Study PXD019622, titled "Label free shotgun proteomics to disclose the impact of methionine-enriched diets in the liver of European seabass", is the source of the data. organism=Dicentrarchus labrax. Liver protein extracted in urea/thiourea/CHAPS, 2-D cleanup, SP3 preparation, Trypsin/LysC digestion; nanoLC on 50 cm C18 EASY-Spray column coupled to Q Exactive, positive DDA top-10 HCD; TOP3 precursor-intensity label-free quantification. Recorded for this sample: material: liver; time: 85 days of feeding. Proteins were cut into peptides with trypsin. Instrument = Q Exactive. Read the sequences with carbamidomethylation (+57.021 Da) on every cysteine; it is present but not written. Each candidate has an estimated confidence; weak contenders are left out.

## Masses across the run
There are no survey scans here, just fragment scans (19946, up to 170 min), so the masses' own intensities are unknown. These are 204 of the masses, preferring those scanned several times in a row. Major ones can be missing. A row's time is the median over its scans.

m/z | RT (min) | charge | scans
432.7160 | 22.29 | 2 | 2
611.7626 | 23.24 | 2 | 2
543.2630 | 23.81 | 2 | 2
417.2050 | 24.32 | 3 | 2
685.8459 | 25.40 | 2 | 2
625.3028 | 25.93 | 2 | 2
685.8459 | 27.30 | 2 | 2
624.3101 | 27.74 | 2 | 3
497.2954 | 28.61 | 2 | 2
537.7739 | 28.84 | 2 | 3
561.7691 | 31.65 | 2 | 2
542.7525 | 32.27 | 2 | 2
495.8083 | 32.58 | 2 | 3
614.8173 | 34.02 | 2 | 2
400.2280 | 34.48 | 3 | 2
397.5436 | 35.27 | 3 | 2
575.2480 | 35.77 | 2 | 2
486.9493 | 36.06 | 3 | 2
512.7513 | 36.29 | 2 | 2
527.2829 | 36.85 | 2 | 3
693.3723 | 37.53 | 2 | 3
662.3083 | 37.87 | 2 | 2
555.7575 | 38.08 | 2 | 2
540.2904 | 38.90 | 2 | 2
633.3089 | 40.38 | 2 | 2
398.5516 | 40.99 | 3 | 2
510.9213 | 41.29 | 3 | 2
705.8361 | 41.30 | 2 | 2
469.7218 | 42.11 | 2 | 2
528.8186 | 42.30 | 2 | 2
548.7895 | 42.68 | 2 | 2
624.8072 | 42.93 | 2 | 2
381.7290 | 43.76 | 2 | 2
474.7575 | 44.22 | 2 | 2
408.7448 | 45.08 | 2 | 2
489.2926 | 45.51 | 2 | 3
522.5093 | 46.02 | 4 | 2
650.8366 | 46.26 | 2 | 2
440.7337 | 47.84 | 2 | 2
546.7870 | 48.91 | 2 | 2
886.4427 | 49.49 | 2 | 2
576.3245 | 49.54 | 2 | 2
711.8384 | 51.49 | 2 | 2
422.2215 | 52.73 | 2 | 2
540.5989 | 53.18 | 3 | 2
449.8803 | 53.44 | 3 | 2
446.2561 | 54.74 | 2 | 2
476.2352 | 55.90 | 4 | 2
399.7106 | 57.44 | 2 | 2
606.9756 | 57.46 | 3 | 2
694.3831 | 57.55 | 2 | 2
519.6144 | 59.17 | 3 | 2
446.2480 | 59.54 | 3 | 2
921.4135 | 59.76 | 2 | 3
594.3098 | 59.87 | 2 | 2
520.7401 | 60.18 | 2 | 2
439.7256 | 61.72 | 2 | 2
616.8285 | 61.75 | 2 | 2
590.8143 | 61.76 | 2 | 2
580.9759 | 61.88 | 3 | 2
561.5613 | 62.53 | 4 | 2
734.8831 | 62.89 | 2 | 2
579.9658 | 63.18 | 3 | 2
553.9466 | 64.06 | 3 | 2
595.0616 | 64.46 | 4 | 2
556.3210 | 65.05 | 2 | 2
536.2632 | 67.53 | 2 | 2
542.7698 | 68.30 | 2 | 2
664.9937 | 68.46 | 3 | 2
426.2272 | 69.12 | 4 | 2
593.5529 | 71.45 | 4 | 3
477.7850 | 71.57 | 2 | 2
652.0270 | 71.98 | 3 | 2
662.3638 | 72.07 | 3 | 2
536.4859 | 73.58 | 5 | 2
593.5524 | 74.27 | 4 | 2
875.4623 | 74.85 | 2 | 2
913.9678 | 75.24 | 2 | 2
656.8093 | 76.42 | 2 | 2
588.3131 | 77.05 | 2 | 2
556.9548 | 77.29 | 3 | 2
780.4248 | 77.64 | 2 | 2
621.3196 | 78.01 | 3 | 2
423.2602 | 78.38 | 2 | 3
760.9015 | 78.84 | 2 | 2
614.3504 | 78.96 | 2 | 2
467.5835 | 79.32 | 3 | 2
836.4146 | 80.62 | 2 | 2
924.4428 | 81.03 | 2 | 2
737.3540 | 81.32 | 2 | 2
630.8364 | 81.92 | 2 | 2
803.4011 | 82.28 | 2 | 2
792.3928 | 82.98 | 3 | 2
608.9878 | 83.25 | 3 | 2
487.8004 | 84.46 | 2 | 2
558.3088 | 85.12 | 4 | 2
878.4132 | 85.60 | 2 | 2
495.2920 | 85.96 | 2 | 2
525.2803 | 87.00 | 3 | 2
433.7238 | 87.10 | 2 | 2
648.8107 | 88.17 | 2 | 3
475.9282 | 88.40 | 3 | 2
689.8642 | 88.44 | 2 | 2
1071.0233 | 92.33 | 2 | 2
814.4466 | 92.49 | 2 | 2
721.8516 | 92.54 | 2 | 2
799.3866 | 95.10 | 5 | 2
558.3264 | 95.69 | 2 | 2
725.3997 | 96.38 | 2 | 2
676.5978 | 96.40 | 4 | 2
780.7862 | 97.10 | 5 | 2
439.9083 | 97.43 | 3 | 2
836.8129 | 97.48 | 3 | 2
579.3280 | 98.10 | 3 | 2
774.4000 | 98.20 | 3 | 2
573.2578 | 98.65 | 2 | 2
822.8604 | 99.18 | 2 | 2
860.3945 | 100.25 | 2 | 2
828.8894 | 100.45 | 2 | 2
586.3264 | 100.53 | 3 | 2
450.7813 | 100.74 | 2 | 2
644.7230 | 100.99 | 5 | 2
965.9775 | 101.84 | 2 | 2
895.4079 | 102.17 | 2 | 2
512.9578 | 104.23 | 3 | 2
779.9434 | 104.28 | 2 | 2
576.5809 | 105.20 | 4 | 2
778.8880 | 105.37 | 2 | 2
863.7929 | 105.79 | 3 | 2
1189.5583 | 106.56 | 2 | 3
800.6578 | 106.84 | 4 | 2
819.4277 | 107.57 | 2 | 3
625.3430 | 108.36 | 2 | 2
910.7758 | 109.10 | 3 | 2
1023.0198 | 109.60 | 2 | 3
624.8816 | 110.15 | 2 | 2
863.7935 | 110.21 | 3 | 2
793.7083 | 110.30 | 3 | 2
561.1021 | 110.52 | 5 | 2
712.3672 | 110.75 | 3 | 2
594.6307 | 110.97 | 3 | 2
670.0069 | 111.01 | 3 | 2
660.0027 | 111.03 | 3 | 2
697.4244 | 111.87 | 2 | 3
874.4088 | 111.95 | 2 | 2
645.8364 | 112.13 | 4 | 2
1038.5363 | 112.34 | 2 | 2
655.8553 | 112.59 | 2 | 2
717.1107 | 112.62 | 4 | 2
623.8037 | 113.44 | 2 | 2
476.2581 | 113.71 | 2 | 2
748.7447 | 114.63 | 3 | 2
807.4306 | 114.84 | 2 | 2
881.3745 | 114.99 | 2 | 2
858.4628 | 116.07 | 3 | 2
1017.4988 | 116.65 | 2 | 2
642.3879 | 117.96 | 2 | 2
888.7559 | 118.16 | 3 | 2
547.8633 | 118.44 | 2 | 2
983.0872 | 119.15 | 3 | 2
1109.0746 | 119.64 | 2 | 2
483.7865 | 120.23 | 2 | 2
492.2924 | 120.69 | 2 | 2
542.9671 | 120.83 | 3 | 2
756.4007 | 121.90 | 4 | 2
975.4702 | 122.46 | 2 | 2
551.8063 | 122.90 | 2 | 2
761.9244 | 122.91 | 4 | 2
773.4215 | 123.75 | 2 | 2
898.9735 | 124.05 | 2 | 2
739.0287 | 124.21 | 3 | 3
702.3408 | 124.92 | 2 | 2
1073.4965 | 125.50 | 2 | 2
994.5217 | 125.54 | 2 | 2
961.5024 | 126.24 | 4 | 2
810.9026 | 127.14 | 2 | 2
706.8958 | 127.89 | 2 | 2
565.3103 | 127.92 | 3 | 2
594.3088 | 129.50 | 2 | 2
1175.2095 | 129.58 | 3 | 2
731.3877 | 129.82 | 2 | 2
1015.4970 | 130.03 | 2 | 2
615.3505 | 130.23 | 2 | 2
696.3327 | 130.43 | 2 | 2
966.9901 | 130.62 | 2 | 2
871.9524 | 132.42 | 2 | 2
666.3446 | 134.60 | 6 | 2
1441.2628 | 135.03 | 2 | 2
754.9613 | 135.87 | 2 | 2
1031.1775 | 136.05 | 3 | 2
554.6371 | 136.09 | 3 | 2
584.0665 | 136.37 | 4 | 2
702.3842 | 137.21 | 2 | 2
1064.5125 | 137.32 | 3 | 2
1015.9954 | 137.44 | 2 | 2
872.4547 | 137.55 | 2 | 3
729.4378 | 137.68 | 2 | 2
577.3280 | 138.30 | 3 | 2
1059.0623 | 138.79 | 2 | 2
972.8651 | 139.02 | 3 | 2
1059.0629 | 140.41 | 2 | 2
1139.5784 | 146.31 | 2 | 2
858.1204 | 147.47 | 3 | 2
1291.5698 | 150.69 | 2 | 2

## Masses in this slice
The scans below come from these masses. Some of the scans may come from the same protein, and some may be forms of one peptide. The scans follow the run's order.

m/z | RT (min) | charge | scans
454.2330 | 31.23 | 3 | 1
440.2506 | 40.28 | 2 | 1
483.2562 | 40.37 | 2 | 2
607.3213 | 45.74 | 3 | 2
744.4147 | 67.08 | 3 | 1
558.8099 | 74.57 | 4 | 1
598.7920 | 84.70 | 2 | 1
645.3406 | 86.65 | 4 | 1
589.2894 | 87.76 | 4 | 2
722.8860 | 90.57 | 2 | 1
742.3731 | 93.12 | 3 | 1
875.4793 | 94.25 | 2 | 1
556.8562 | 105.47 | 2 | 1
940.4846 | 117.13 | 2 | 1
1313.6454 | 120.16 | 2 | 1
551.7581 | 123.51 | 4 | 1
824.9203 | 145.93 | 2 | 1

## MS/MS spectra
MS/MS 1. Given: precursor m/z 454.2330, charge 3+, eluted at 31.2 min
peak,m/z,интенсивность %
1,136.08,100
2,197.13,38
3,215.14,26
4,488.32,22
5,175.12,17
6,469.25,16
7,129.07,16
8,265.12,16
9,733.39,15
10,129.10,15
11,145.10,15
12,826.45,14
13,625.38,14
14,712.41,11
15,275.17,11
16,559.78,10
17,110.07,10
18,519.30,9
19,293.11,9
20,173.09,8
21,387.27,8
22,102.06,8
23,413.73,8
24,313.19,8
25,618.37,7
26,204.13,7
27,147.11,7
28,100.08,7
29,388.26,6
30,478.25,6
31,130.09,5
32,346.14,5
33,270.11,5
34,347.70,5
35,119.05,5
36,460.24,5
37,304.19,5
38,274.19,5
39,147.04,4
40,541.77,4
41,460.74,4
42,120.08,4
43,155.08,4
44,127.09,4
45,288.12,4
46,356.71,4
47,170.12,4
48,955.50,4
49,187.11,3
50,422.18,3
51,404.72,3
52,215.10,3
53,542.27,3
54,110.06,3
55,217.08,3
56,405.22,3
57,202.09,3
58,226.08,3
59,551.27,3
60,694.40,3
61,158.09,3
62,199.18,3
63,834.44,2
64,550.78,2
Matches:
1) EIYENSHTLVR | 0.99
Source protein: Complement component C9 (A0A8C4F532)
Assigned peaks: 102.06 a1, 110.07 imm(H), 136.08 imm(Y), 158.09 y1-NH3, 175.12 y1, 215.14 a2, 265.12 internal YE-CO, 274.19 y2, 293.11 internal YE, 304.19 y5-H2O^2, 313.19 y5^2, 347.70 y6-H2O^2, 356.71 y6^2, 387.27 y3, 404.72 y7-H2O^2, 405.22 y7-NH3^2, 413.73 y7^2, 469.25 y8-H2O^2, 478.25 y8^2, 488.32 y4, 550.78 y9-H2O^2, 551.27 y9-NH3^2, 559.78 y9^2, 625.38 y5, 694.40 y6-H2O, 712.41 y6, 826.45 y7, 955.50 y8
Likely also present: ATDVMIAGK/2 at m/z 453.24, with 147.11 y1, 173.09 b2, 204.13 y2, 275.17 y3, 288.12 b3, 388.26 y4, 519.30 y5, 618.37 y6, 733.39 y7, 834.44 y8

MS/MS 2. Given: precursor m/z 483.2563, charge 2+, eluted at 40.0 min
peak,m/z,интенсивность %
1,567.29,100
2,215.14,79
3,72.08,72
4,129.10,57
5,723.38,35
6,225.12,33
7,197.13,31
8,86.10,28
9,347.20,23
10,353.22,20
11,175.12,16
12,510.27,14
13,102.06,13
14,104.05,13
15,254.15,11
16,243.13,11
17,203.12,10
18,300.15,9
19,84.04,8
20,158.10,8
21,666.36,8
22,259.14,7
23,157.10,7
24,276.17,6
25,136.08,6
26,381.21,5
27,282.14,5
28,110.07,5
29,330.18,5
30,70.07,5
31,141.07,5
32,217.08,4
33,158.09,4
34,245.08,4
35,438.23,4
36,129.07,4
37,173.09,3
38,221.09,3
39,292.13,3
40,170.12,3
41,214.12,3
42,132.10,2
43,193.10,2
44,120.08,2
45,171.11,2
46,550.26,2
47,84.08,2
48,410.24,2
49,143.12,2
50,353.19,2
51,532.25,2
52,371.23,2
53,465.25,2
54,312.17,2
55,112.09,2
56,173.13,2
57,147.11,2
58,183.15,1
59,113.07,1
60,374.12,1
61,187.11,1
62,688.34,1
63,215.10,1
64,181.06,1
Matches:
1) ELGVGYATR | 0.99
Source protein: Cellular retinoic acid-binding protein 1 (A0A8C4EBW9)
Assigned peaks: 72.08 imm(V), 84.04 imm(E-H2O), 86.10 imm(L/I), 102.06 a1, 112.09 imm(R-NH3), 129.10 internal GV-CO, 136.08 imm(Y), 143.12 internal LG-CO, 157.10 internal GV, 158.09 y1-NH3, 171.11 internal LG, 173.09 internal AT, 175.12 y1, 193.10 internal GY-CO, 214.12 internal GVG, 215.14 a2, 221.09 internal GY, 225.12 b2-H2O, 243.13 b2, 259.14 y2-NH3, 276.17 y2, 282.14 b3-H2O, 292.13 internal GYA, 300.15 b3, 330.18 y3-NH3, 347.20 y3, 353.19 y7-H2O^2, 381.21 b4-H2O, 438.23 b5-H2O, 510.27 y4, 550.26 y5-NH3, 567.29 y5, 666.36 y6, 723.38 y7

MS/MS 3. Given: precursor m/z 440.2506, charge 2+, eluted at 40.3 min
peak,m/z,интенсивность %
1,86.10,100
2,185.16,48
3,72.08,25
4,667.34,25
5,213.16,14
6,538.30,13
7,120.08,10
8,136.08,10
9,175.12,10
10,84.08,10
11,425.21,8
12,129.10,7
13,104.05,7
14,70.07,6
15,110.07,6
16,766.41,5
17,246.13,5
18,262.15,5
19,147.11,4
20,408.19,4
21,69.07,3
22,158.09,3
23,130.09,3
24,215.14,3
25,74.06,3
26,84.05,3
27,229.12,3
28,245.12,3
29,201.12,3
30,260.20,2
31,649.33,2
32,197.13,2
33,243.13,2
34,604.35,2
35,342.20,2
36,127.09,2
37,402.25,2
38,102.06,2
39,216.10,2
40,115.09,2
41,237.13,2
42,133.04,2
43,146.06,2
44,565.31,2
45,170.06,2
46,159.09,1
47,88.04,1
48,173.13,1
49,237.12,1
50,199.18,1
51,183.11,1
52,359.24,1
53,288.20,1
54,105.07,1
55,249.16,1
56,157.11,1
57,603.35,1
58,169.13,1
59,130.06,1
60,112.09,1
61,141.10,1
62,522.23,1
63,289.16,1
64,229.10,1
Matches:
1) IVEIYSR | 0.99
Source protein: GTP cyclohydrolase 1 (gch1, A0A8P4KT76)
Assigned peaks: 72.08 imm(V), 84.05 imm(E-H2O), 86.10 imm(L/I), 102.06 imm(E), 112.09 imm(R-NH3), 136.08 imm(Y), 157.11 y1-H2O, 158.09 y1-NH3, 175.12 y1, 185.16 a2, 201.12 internal VE-CO, 213.16 b2, 215.14 internal EI-CO, 229.12 internal VE, 243.13 internal EI, 245.12 y2-NH3, 262.15 y2, 342.20 b3, 408.19 y3-NH3, 425.21 y3, 538.30 y4, 649.33 y5-H2O, 667.34 y5, 766.41 y6

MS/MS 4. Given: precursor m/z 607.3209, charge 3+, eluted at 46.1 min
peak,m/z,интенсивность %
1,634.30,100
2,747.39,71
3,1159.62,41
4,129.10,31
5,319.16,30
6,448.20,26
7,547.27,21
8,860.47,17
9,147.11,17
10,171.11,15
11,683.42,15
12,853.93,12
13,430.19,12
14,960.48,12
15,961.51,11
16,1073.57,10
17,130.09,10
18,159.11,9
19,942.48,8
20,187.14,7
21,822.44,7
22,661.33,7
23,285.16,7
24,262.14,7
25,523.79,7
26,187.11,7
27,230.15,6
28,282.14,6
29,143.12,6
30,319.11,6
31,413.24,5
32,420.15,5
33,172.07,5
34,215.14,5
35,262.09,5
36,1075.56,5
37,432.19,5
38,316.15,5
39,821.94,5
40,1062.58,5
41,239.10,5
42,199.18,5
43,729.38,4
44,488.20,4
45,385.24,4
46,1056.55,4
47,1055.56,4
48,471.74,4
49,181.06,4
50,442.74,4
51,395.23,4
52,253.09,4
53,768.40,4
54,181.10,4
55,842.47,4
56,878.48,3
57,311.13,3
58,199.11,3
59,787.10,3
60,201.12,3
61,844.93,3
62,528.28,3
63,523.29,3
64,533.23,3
Matches:
1) IGNM(ox)TKPTTIISVEGDK | 0.99
Source protein: Cellular retinoic acid-binding protein 1 (A0A8C4EBW9)
Assigned peaks: 129.10 y1-H2O, 130.09 y1-NH3, 143.12 a2, 147.11 y1, 159.11 internal SV-CO, 171.11 b2, 172.07 internal GN, 181.10 internal PT-H2O, 187.11 internal SV, 187.14 internal TI-CO, 199.11 internal PT, 201.12 internal IS, 215.14 internal TI, 230.15 internal TK, 262.09 internal NM(ox), 262.14 y2, 285.16 b3, 316.15 internal SVE, 319.11 internal GNM(ox), 319.16 y3, 413.24 internal PTTI, 420.15 internal GNM(ox)T, 430.19 y4-H2O, 432.19 b4, 448.20 y4, 471.74 b9-H2O^2, 528.28 b10-H2O^2, 533.23 b5, 547.27 y5, 634.30 y6, 661.33 b6, 729.38 y7-H2O, 747.39 y7, 768.40 y14^2, 821.94 y16-CH4SO^2, 822.44 y16-CH4SO^2 iso1, 842.47 y8-H2O, 844.93 y16-H2O^2, 853.93 y16^2, 860.47 y8, 942.48 b9-H2O, 960.48 b9, 961.51 y9, 1055.56 b10-H2O, 1056.55 b10-H2O iso1, 1062.58 y10, 1073.57 b10, 1159.62 y11

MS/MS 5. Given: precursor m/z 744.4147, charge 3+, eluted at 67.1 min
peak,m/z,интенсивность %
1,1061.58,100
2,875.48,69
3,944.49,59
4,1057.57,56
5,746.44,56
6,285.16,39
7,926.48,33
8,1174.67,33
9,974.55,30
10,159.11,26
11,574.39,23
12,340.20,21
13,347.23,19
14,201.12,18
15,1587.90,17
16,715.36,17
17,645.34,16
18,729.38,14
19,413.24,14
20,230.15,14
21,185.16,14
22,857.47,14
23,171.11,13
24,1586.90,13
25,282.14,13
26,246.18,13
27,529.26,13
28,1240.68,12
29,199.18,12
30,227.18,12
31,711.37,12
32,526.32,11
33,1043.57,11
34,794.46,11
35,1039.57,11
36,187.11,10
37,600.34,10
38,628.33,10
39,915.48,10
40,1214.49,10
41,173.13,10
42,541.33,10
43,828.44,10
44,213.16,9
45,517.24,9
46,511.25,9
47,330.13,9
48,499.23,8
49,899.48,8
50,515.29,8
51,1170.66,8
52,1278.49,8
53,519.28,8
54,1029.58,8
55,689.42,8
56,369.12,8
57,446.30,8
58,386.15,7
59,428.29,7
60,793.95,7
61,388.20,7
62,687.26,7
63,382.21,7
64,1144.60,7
Matches:
1) IGNMTKPTTIISVEGDKVTVK | 0.99
Source protein: Cellular retinoic acid-binding protein 1 (A0A8C4EBW9)
Assigned peaks: 159.11 internal SV-CO, 171.11 b2, 173.13 internal IS-CO, 187.11 internal SV, 199.18 internal II-CO, 201.12 internal IS, 227.18 internal II, 230.15 internal TK, 246.18 y2, 285.16 b3, 347.23 y3, 413.24 internal PTTI, 428.29 y4-H2O, 446.30 y4, 499.23 b5-H2O, 517.24 b5, 526.32 internal PTTII, 574.39 y5, 645.34 b6, 689.42 y6, 746.44 y7, 793.95 y15^2, 794.46 y15^2 iso1, 857.47 y8-H2O, 875.48 y8, 926.48 b9-H2O, 944.49 b9, 974.55 y9, 1029.58 a10, 1039.57 b10-H2O, 1043.57 y10-H2O, 1057.57 b10, 1061.58 y10, 1170.66 b11, 1174.67 y11, 1586.90 y15, 1587.90 y15 iso1

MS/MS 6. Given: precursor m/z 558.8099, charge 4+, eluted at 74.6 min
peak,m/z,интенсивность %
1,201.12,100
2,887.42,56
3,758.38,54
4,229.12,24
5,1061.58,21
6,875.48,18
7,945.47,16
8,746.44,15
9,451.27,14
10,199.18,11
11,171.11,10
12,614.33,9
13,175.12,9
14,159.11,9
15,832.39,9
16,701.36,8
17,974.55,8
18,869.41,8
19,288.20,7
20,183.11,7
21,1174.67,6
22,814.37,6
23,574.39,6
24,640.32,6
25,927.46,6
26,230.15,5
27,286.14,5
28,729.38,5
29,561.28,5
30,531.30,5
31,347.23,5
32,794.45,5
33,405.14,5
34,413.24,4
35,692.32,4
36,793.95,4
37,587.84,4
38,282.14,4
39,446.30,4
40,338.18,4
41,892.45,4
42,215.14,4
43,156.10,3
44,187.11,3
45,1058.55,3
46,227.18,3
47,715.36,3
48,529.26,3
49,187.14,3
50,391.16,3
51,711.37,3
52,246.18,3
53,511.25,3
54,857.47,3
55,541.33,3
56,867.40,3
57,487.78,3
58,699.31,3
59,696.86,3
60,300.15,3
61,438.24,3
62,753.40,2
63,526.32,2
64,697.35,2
Compared with scan 5, the neutral mass is about 0.99 Da heavier. Shared peaks include scan 5's y4, y5, y7, y8, y9, y10, y11 and y15^2. Moved by the same mass: scan 5's b3 to 286.14, b9 to 945.47, b10 to 1058.55.
Matches:
1) IGN(deam)MTKPTTIISVEGDKVTVK | 0.98
Source protein: Cellular retinoic acid-binding protein 1 (A0A8C4EBW9)
Assigned peaks: 171.11 b2, 215.14 y4-NH3^2, 246.18 y2, 282.14 internal PTT-H2O, 286.14 b3, 300.15 internal PTT, 347.23 y3, 405.14 internal GN(deam)MT, 413.24 internal PTTI, 438.24 y8^2, 446.30 y4, 487.78 y9^2, 526.32 internal PTTII, 531.30 y10^2, 574.39 y5, 587.84 y11^2, 746.44 y7, 793.95 y15^2, 794.45 y15^2 iso1, 857.47 y8-H2O, 875.48 y8, 927.46 b9-H2O, 945.47 b9, 974.55 y9, 1058.55 b10, 1061.58 y10, 1174.67 y11

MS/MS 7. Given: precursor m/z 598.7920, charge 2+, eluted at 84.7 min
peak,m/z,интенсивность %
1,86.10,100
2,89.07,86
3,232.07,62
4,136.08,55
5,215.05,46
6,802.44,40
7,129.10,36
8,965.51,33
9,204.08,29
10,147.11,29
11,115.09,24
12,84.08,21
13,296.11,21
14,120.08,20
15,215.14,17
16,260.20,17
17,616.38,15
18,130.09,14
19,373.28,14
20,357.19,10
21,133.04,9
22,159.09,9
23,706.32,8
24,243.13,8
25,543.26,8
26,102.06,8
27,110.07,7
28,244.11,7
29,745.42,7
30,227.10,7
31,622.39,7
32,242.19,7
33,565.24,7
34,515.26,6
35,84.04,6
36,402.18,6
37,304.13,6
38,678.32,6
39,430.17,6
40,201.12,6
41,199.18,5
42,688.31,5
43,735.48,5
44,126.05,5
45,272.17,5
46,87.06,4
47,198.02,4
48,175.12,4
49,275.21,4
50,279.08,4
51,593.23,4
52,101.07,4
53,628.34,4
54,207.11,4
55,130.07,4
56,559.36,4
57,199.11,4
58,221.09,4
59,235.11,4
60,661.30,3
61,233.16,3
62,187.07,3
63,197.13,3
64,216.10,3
Matches:
1) ACYGEGWLIK | 0.99
Source protein: Glycine cleavage system H protein (gcshb, A0A8C4HRA6)
Assigned peaks: 84.04 imm(E-H2O), 84.08 imm(K-NH3), 86.10 imm(L/I), 102.06 imm(E), 129.10 y1-H2O, 130.09 y1-NH3, 133.04 imm(C(cam)), 136.08 imm(Y), 147.11 y1, 159.09 imm(W), 187.07 internal GE, 204.08 a2, 221.09 internal YG, 232.07 b2, 242.19 y2-H2O, 244.11 internal GW, 260.20 y2, 357.19 internal GWL, 373.28 y3, 430.17 internal GEGW, 559.36 y4, 616.38 y5, 745.42 y6, 802.44 y7, 965.51 y8

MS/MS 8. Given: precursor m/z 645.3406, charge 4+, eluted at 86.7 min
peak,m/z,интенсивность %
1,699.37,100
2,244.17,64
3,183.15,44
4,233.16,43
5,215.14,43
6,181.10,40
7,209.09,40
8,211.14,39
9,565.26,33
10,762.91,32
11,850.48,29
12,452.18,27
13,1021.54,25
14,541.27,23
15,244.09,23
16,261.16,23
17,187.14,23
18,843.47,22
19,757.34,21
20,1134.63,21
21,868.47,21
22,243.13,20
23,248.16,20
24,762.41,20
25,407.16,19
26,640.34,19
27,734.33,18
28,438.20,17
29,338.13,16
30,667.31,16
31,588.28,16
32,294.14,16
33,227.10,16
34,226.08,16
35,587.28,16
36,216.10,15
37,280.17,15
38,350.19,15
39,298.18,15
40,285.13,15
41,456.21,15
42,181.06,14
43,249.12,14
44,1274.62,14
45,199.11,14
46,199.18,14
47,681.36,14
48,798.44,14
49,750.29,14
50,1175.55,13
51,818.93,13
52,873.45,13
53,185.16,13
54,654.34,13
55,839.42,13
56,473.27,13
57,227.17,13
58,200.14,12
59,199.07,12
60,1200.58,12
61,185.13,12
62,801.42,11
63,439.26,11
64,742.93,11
Matches:
1) EPENLFLVNSHLHLHVPEGATPK | 0.90
Source protein: Lon protease homolog, mitochondrial (LONP1, A0A8P4G4S7)
Assigned peaks: 199.11 a2, 209.09 b2-H2O, 227.10 b2, 244.17 y2, 338.13 b3-H2O, 350.19 y7^2, 452.18 b4-H2O, 456.21 internal PEGAT, 473.27 y5, 565.26 b5-H2O, 681.36 y7-H2O, 699.37 y7, 798.44 y8, 818.93 y15^2, 868.47 y16^2

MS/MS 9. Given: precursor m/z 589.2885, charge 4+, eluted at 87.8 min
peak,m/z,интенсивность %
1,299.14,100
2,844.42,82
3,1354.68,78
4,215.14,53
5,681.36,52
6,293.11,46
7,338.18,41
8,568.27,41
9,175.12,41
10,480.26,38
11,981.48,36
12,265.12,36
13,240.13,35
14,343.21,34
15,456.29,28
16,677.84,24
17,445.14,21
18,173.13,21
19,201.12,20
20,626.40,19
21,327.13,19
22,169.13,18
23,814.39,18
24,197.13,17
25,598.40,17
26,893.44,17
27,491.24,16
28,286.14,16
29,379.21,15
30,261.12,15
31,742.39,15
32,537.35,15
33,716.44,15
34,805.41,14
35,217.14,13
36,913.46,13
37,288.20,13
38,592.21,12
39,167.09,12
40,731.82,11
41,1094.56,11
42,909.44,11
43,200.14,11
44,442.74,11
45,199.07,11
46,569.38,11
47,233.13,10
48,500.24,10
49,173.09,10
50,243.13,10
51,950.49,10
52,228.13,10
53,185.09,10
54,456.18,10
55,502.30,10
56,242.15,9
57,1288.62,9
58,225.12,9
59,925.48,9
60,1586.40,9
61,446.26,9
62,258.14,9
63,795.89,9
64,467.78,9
Matches:
1) YYEISSEKPYIHYLTEYR | 0.99
Source protein: Coronin (CORO2A, A0A8P4K3E4)
Assigned peaks: 173.13 internal IS-CO, 175.12 y1, 197.13 internal LT-H2O, 201.12 internal IS, 215.14 internal LT, 225.12 internal EI-H2O, 233.13 internal PY-CO, 240.13 internal EK-H2O, 243.13 internal EI, 258.14 internal EK, 261.12 internal PY, 265.12 internal YE-CO, 293.11 internal YE, 299.14 a2, 327.13 b2, 338.18 y2, 456.18 b3, 491.24 y7^2, 502.30 internal KPYI, 568.27 y4, 677.84 y10^2, 681.36 y5, 844.42 y6, 893.44 y14^2, 981.48 y7, 1094.56 y8, 1354.68 y10

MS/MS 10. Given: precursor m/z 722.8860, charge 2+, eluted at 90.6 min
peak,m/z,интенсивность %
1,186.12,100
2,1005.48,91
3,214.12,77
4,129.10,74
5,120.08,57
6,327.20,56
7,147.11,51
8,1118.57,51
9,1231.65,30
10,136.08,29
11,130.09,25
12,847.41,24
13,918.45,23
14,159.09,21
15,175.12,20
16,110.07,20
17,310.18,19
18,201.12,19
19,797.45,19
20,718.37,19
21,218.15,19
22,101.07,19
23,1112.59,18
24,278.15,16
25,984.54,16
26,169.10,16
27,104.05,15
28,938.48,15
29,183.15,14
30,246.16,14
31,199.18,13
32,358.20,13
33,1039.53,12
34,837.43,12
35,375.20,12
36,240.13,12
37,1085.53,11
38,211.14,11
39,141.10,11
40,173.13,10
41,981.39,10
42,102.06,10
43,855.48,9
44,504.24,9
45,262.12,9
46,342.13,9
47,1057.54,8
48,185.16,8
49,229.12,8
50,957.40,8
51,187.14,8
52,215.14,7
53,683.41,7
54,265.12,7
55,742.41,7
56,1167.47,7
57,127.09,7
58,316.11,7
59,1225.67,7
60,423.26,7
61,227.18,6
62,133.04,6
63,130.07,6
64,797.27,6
Matches:
1) NVLLSAETLEEAR | 0.99
Source protein: Sidoreflexin (sfxn3, A0A8P4FZ04)
Assigned peaks: 102.06 imm(E), 173.13 internal LS-CO, 175.12 y1, 186.12 a2, 187.14 internal TL-CO, 199.18 internal LL-CO, 201.12 internal LS, 214.12 b2, 215.14 internal TL, 227.18 internal LL, 246.16 y2, 310.18 b3-NH3, 327.20 b3, 375.20 y3, 423.26 b4-NH3, 504.24 y4, 718.37 y6, 847.41 y7, 918.45 y8, 1005.48 y9, 1118.57 y10, 1231.65 y11

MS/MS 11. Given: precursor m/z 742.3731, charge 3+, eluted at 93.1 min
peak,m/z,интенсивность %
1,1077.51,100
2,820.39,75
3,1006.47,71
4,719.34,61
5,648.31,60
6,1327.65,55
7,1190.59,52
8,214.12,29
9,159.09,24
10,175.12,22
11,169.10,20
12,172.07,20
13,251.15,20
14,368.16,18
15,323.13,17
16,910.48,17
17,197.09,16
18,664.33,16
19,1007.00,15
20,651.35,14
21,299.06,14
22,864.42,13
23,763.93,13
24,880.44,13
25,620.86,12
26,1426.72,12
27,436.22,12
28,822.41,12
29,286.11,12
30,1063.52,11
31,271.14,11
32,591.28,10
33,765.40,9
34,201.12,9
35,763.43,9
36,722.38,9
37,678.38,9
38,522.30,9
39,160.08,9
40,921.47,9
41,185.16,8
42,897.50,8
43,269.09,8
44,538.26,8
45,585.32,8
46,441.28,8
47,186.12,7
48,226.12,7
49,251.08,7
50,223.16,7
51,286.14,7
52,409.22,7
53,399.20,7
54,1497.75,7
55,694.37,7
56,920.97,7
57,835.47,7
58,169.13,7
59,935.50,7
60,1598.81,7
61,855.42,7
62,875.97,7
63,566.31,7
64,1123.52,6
Matches:
1) VNGNLETAVHLAWTAGSNNTR | 0.99
Source protein: Non-selective voltage-gated ion channel VDAC3 (vdac3, A0A8C4EDF4)
Assigned peaks: 159.09 imm(W), 172.07 internal NG, 175.12 y1, 186.12 a2, 197.09 b2-NH3, 214.12 b2, 223.16 internal HL-CO, 251.15 internal HL, 271.14 b3, 286.11 internal NGN, 368.16 b4-NH3, 399.20 internal NGNL, 409.22 internal TAVH, 591.28 y5, 648.31 y6, 664.33 y12^2, 719.34 y7, 820.39 y8, 855.42 y16-H2O^2, 864.42 y16^2, 920.97 y17^2, 921.47 y17^2 iso1, 1006.47 y9, 1063.52 y20^2, 1077.51 y10, 1190.59 y11, 1327.65 y12, 1426.72 y13, 1497.75 y14, 1598.81 y15

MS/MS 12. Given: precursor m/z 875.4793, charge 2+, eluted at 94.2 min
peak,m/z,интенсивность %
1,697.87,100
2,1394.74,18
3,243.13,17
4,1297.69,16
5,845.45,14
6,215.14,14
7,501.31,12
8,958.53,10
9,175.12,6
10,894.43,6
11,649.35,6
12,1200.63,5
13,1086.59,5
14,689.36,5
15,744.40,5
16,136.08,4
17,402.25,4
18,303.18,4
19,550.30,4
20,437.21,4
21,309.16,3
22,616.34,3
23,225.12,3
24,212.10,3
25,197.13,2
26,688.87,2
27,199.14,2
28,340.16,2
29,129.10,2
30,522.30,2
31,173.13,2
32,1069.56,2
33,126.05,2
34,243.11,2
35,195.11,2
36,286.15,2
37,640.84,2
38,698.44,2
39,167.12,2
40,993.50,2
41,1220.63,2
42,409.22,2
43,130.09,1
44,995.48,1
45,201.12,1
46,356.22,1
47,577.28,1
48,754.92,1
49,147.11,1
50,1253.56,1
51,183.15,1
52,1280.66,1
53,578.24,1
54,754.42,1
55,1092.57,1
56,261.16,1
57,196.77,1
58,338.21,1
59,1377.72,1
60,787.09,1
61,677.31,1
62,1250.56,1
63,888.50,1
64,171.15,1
Matches:
1) ELLPPNQLTQDVVQR | 0.99
Source protein: Farnesyl pyrophosphate synthase (fdps, A0A8C4EZ64)
Assigned peaks: 167.12 internal PP-CO, 171.15 internal VV-CO, 175.12 y1, 195.11 internal PP, 199.14 internal VV, 212.10 internal PN, 215.14 a2, 225.12 b2-H2O, 243.11 internal NQ, 243.13 b2, 286.15 y2-NH3, 303.18 y2, 309.16 internal PPN, 338.21 b3-H2O, 340.16 internal PNQ, 356.22 b3, 402.25 y3, 437.21 internal PPNQ, 501.31 y4, 550.30 internal PPNQL, 616.34 y5, 640.84 y11-NH3^2, 649.35 y11^2, 688.87 y12-H2O^2, 689.36 y12-NH3^2, 697.87 y12^2, 744.40 y6, 754.42 y13^2, 754.92 y13^2 iso1, 845.45 y7, 958.53 y8, 1069.56 y9-NH3, 1086.59 y9, 1200.63 y10, 1280.66 y11-NH3, 1297.69 y11, 1377.72 y12-NH3, 1394.74 y12

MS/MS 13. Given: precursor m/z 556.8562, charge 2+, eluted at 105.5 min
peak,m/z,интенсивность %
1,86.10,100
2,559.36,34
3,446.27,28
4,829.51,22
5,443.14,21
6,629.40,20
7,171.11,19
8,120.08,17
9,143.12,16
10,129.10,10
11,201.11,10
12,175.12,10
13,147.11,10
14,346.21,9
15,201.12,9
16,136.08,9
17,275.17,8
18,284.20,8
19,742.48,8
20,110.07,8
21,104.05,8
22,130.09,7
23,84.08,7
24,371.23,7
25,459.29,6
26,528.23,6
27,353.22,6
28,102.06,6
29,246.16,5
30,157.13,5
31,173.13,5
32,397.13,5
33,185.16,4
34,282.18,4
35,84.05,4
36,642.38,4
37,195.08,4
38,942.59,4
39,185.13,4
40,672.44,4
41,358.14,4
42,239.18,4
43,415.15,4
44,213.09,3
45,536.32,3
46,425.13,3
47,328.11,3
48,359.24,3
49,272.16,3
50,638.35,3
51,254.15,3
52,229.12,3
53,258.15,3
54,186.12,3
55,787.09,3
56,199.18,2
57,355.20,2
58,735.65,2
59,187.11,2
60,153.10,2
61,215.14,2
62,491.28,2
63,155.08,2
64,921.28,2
Matches:
1) VAISLGLLAGAK | 0.99
Source protein: Iron-sulfur clusters transporter ABCB7, mitochondrial (abcb7, A0A8C4EIC5)
Assigned peaks: 84.08 imm(K-NH3), 86.10 imm(L/I), 129.10 y1-H2O, 130.09 y1-NH3, 143.12 a2, 147.11 y1, 153.10 b2-H2O, 157.13 internal AI-CO, 171.11 b2, 185.13 internal AI, 201.12 y2-NH3, 254.15 internal AIS-H2O, 258.15 y3-NH3, 272.16 internal AIS, 275.17 y3, 284.20 b3, 346.21 y4, 353.22 b4-H2O, 371.23 b4, 459.29 y5, 629.40 y7, 742.48 y8, 829.51 y9, 942.59 y10

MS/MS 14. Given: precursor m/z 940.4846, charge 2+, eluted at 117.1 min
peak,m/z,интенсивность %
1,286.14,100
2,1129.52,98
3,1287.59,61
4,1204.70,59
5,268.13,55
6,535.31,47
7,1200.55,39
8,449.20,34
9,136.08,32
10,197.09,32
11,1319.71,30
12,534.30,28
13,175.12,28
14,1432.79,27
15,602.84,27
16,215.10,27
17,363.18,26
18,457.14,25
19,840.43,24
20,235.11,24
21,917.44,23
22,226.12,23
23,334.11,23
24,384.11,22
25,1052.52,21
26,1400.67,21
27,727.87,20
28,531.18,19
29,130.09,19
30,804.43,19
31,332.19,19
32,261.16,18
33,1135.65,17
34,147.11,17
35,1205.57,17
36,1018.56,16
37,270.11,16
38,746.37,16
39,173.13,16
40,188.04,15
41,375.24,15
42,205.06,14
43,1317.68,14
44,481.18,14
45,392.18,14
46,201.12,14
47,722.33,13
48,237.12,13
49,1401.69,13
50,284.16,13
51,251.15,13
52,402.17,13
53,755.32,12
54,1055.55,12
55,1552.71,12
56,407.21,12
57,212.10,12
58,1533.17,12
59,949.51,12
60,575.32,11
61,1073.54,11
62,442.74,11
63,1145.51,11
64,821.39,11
Matches:
1) TVPQHIMDVINEELNK | 0.90
Source protein: Lon protease homolog, mitochondrial (LONP1, A0A8P4G4S7)
Assigned peaks: 130.09 y1-NH3, 147.11 y1, 173.13 a2, 201.12 b2, 261.16 y2, 727.87 y12^2, 746.37 y6, 840.43 y14^2, 1055.55 y9-H2O, 1073.54 y9, 1317.68 y11

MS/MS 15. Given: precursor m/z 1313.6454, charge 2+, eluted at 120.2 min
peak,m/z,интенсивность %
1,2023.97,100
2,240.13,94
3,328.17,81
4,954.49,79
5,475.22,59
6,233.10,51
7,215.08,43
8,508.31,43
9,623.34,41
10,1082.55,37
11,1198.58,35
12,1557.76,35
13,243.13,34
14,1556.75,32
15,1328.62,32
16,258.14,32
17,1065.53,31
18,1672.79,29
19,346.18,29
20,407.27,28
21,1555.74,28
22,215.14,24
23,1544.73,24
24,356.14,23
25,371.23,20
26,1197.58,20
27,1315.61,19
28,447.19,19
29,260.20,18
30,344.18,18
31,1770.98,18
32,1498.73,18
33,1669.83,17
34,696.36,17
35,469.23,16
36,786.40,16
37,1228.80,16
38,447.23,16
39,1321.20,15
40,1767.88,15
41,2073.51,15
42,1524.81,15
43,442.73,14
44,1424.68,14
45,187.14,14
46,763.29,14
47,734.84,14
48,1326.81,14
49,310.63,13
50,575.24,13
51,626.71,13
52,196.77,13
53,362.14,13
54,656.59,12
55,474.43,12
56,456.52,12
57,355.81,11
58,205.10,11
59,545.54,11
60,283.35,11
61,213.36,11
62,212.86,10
Matches:
1) MTIEKPEELGGLMDQPAYDTFIK | 0.99
Source protein: Glycine cleavage system H protein (gcshb, A0A8C4HRA6)
Assigned peaks: 187.14 internal TI-CO, 205.10 a2, 215.08 b2-H2O, 215.14 internal TI, 233.10 b2, 240.13 internal EK-H2O, 243.13 internal IE, 258.14 internal EK, 260.20 y2, 328.17 b3-H2O, 344.18 internal TIE, 346.18 b3, 356.14 internal PEE, 371.23 internal IEK, 407.27 y3, 447.19 internal PAYD, 447.23 a4, 469.23 internal PEEL, 475.22 b4, 508.31 y4, 623.34 y5, 786.40 y6, 954.49 y8, 1065.53 y9-NH3, 1082.55 y9, 1197.58 y10, 1328.62 y11, 1424.68 y12-NH3, 1498.73 y13, 1544.73 b14, 1555.74 y14, 1556.75 y14 iso1, 1557.76 y14 iso2, 1672.79 b15, 2023.97 y18

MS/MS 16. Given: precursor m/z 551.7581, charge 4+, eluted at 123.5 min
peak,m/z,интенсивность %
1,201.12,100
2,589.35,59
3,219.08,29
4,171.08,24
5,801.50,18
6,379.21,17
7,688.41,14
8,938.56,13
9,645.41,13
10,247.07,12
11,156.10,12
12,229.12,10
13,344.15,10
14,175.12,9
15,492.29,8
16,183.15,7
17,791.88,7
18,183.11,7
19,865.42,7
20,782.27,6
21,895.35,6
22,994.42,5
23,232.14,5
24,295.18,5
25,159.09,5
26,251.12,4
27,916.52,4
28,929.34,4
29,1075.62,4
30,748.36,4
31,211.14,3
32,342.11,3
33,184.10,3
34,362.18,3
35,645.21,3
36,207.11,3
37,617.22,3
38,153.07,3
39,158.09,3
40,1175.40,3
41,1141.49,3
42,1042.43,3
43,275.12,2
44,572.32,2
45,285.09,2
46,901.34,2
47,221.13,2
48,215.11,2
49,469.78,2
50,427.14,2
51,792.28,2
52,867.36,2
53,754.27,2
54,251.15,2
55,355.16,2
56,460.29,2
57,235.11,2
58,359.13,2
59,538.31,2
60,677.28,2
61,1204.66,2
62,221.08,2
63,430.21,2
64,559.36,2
Matches:
1) DIDMFSMCEHHLVPIFGR | 0.99
Source protein: GTP cyclohydrolase 1 (gch1, A0A8P4KT76)
Assigned peaks: 158.09 y1-NH3, 175.12 y1, 183.15 internal PI-CO, 201.12 a2, 207.11 internal FS-CO, 211.14 internal PI, 215.11 y2-NH3, 219.08 internal SM, 229.12 b2, 232.14 y2, 235.11 internal FS, 247.07 internal DM, 251.15 internal HL, 275.12 internal HH, 295.18 y5^2, 344.15 b3, 362.18 y3-NH3, 379.21 y3, 427.14 internal CEH, 469.78 y8^2, 492.29 y4, 538.31 y9^2, 572.32 y5-NH3, 589.35 y5, 688.41 y6, 748.36 y12^2, 791.88 y13^2, 801.50 y7, 865.42 y14^2, 938.56 y8, 1075.62 y9, 1204.66 y10

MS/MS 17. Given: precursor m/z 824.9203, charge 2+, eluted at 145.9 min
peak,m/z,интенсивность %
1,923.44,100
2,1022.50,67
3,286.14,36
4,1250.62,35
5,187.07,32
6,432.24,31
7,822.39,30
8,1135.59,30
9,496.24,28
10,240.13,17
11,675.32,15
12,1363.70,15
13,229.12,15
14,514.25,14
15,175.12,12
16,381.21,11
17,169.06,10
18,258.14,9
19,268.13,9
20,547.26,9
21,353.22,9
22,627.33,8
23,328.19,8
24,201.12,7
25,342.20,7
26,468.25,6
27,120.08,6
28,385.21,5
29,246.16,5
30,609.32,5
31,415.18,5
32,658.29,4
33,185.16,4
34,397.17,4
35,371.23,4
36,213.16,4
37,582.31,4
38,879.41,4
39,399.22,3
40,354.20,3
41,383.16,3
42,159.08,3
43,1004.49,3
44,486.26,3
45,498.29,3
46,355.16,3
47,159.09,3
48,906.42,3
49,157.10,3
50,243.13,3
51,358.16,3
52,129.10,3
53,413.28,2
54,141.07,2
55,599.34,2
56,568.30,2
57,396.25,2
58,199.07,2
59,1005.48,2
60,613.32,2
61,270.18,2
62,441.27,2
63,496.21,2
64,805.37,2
Matches:
1) EGVLDLVTFQDWAR | 0.99
Source protein: Complement component C9 (A0A8C4F532)
Assigned peaks: 120.08 imm(F), 129.10 internal GV-CO, 157.10 internal GV, 159.08 a2, 159.09 imm(W), 169.06 b2-H2O, 175.12 y1, 185.16 internal VL-CO, 187.07 b2, 201.12 internal VT, 213.16 internal VL, 229.12 internal LD, 246.16 y2, 258.14 a3, 268.13 b3-H2O, 270.18 internal GVL, 286.14 b3, 328.19 internal VLD, 342.20 internal LDL, 371.23 a4, 381.21 b4-H2O, 385.21 internal GVLD, 399.22 b4, 432.24 y3, 441.27 internal VLDL, 486.26 a5, 496.24 b5-H2O, 514.25 b5, 547.26 y4, 568.30 y9^2, 599.34 a6, 609.32 b6-H2O, 627.33 b6, 658.29 y5-NH3, 675.32 y5, 805.37 y6-NH3, 822.39 y6, 906.42 y7-NH3, 923.44 y7, 1004.49 y8-H2O, 1005.48 y8-NH3, 1022.50 y8, 1135.59 y9, 1250.62 y10, 1363.70 y11

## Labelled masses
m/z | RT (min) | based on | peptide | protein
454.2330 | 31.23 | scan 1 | EIYENSHTLVR | Complement component C9 (A0A8C4F532)
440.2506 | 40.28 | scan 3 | IVEIYSR | gch1
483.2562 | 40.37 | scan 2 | ELGVGYATR | Cellular retinoic acid-binding protein 1 (A0A8C4EBW9)
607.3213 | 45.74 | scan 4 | IGNM(ox)TKPTTIISVEGDK | Cellular retinoic acid-binding protein 1 (A0A8C4EBW9)
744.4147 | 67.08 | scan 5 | IGNMTKPTTIISVEGDKVTVK | Cellular retinoic acid-binding protein 1 (A0A8C4EBW9)
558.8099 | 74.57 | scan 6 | IGN(deam)MTKPTTIISVEGDKVTVK | Cellular retinoic acid-binding protein 1 (A0A8C4EBW9)
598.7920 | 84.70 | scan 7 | ACYGEGWLIK | gcshb
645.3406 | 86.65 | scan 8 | EPENLFLVNSHLHLHVPEGATPK | LONP1
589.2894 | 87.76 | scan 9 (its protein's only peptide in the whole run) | YYEISSEKPYIHYLTEYR | CORO2A (rests on one peptide)
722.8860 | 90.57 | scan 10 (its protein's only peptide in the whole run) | NVLLSAETLEEAR | sfxn3 (rests on one peptide)
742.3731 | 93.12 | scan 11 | VNGNLETAVHLAWTAGSNNTR | vdac3
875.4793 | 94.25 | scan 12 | ELLPPNQLTQDVVQR | fdps
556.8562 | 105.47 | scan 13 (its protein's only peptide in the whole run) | VAISLGLLAGAK | abcb7 (rests on one peptide)
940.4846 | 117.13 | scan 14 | TVPQHIMDVINEELNK | LONP1
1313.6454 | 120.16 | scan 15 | MTIEKPEELGGLMDQPAYDTFIK | gcshb
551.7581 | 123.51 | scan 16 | DIDMFSMCEHHLVPIFGR | gch1
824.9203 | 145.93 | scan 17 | EGVLDLVTFQDWAR | Complement component C9 (A0A8C4F532)

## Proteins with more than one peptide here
- Scans 1 and 17: 2 peptides of Complement component C9 (A0A8C4F532). These scans cover residues 272-282 and 499-512 of its 654 residues.
- Scans 2, 4, 5 and 6: 3 peptides of Cellular retinoic acid-binding protein 1 (A0A8C4EBW9). These scans cover residues 81-89 and 91-111 of its 191 residues.
- Scans 3 and 16: 2 peptides of GTP cyclohydrolase 1 (gch1, A0A8P4KT76). These scans cover residues 146-163 and 183-189 of its 262 residues.
- Scans 7 and 15: 2 peptides of Glycine cleavage system H protein (gcshb, A0A8C4HRA6). These scans cover residues 138-170 of its 174 residues.
- Scans 8 and 14: 2 peptides of Lon protease homolog, mitochondrial (LONP1, A0A8P4G4S7). These scans cover residues 483-498 and 882-904 of its 1005 residues.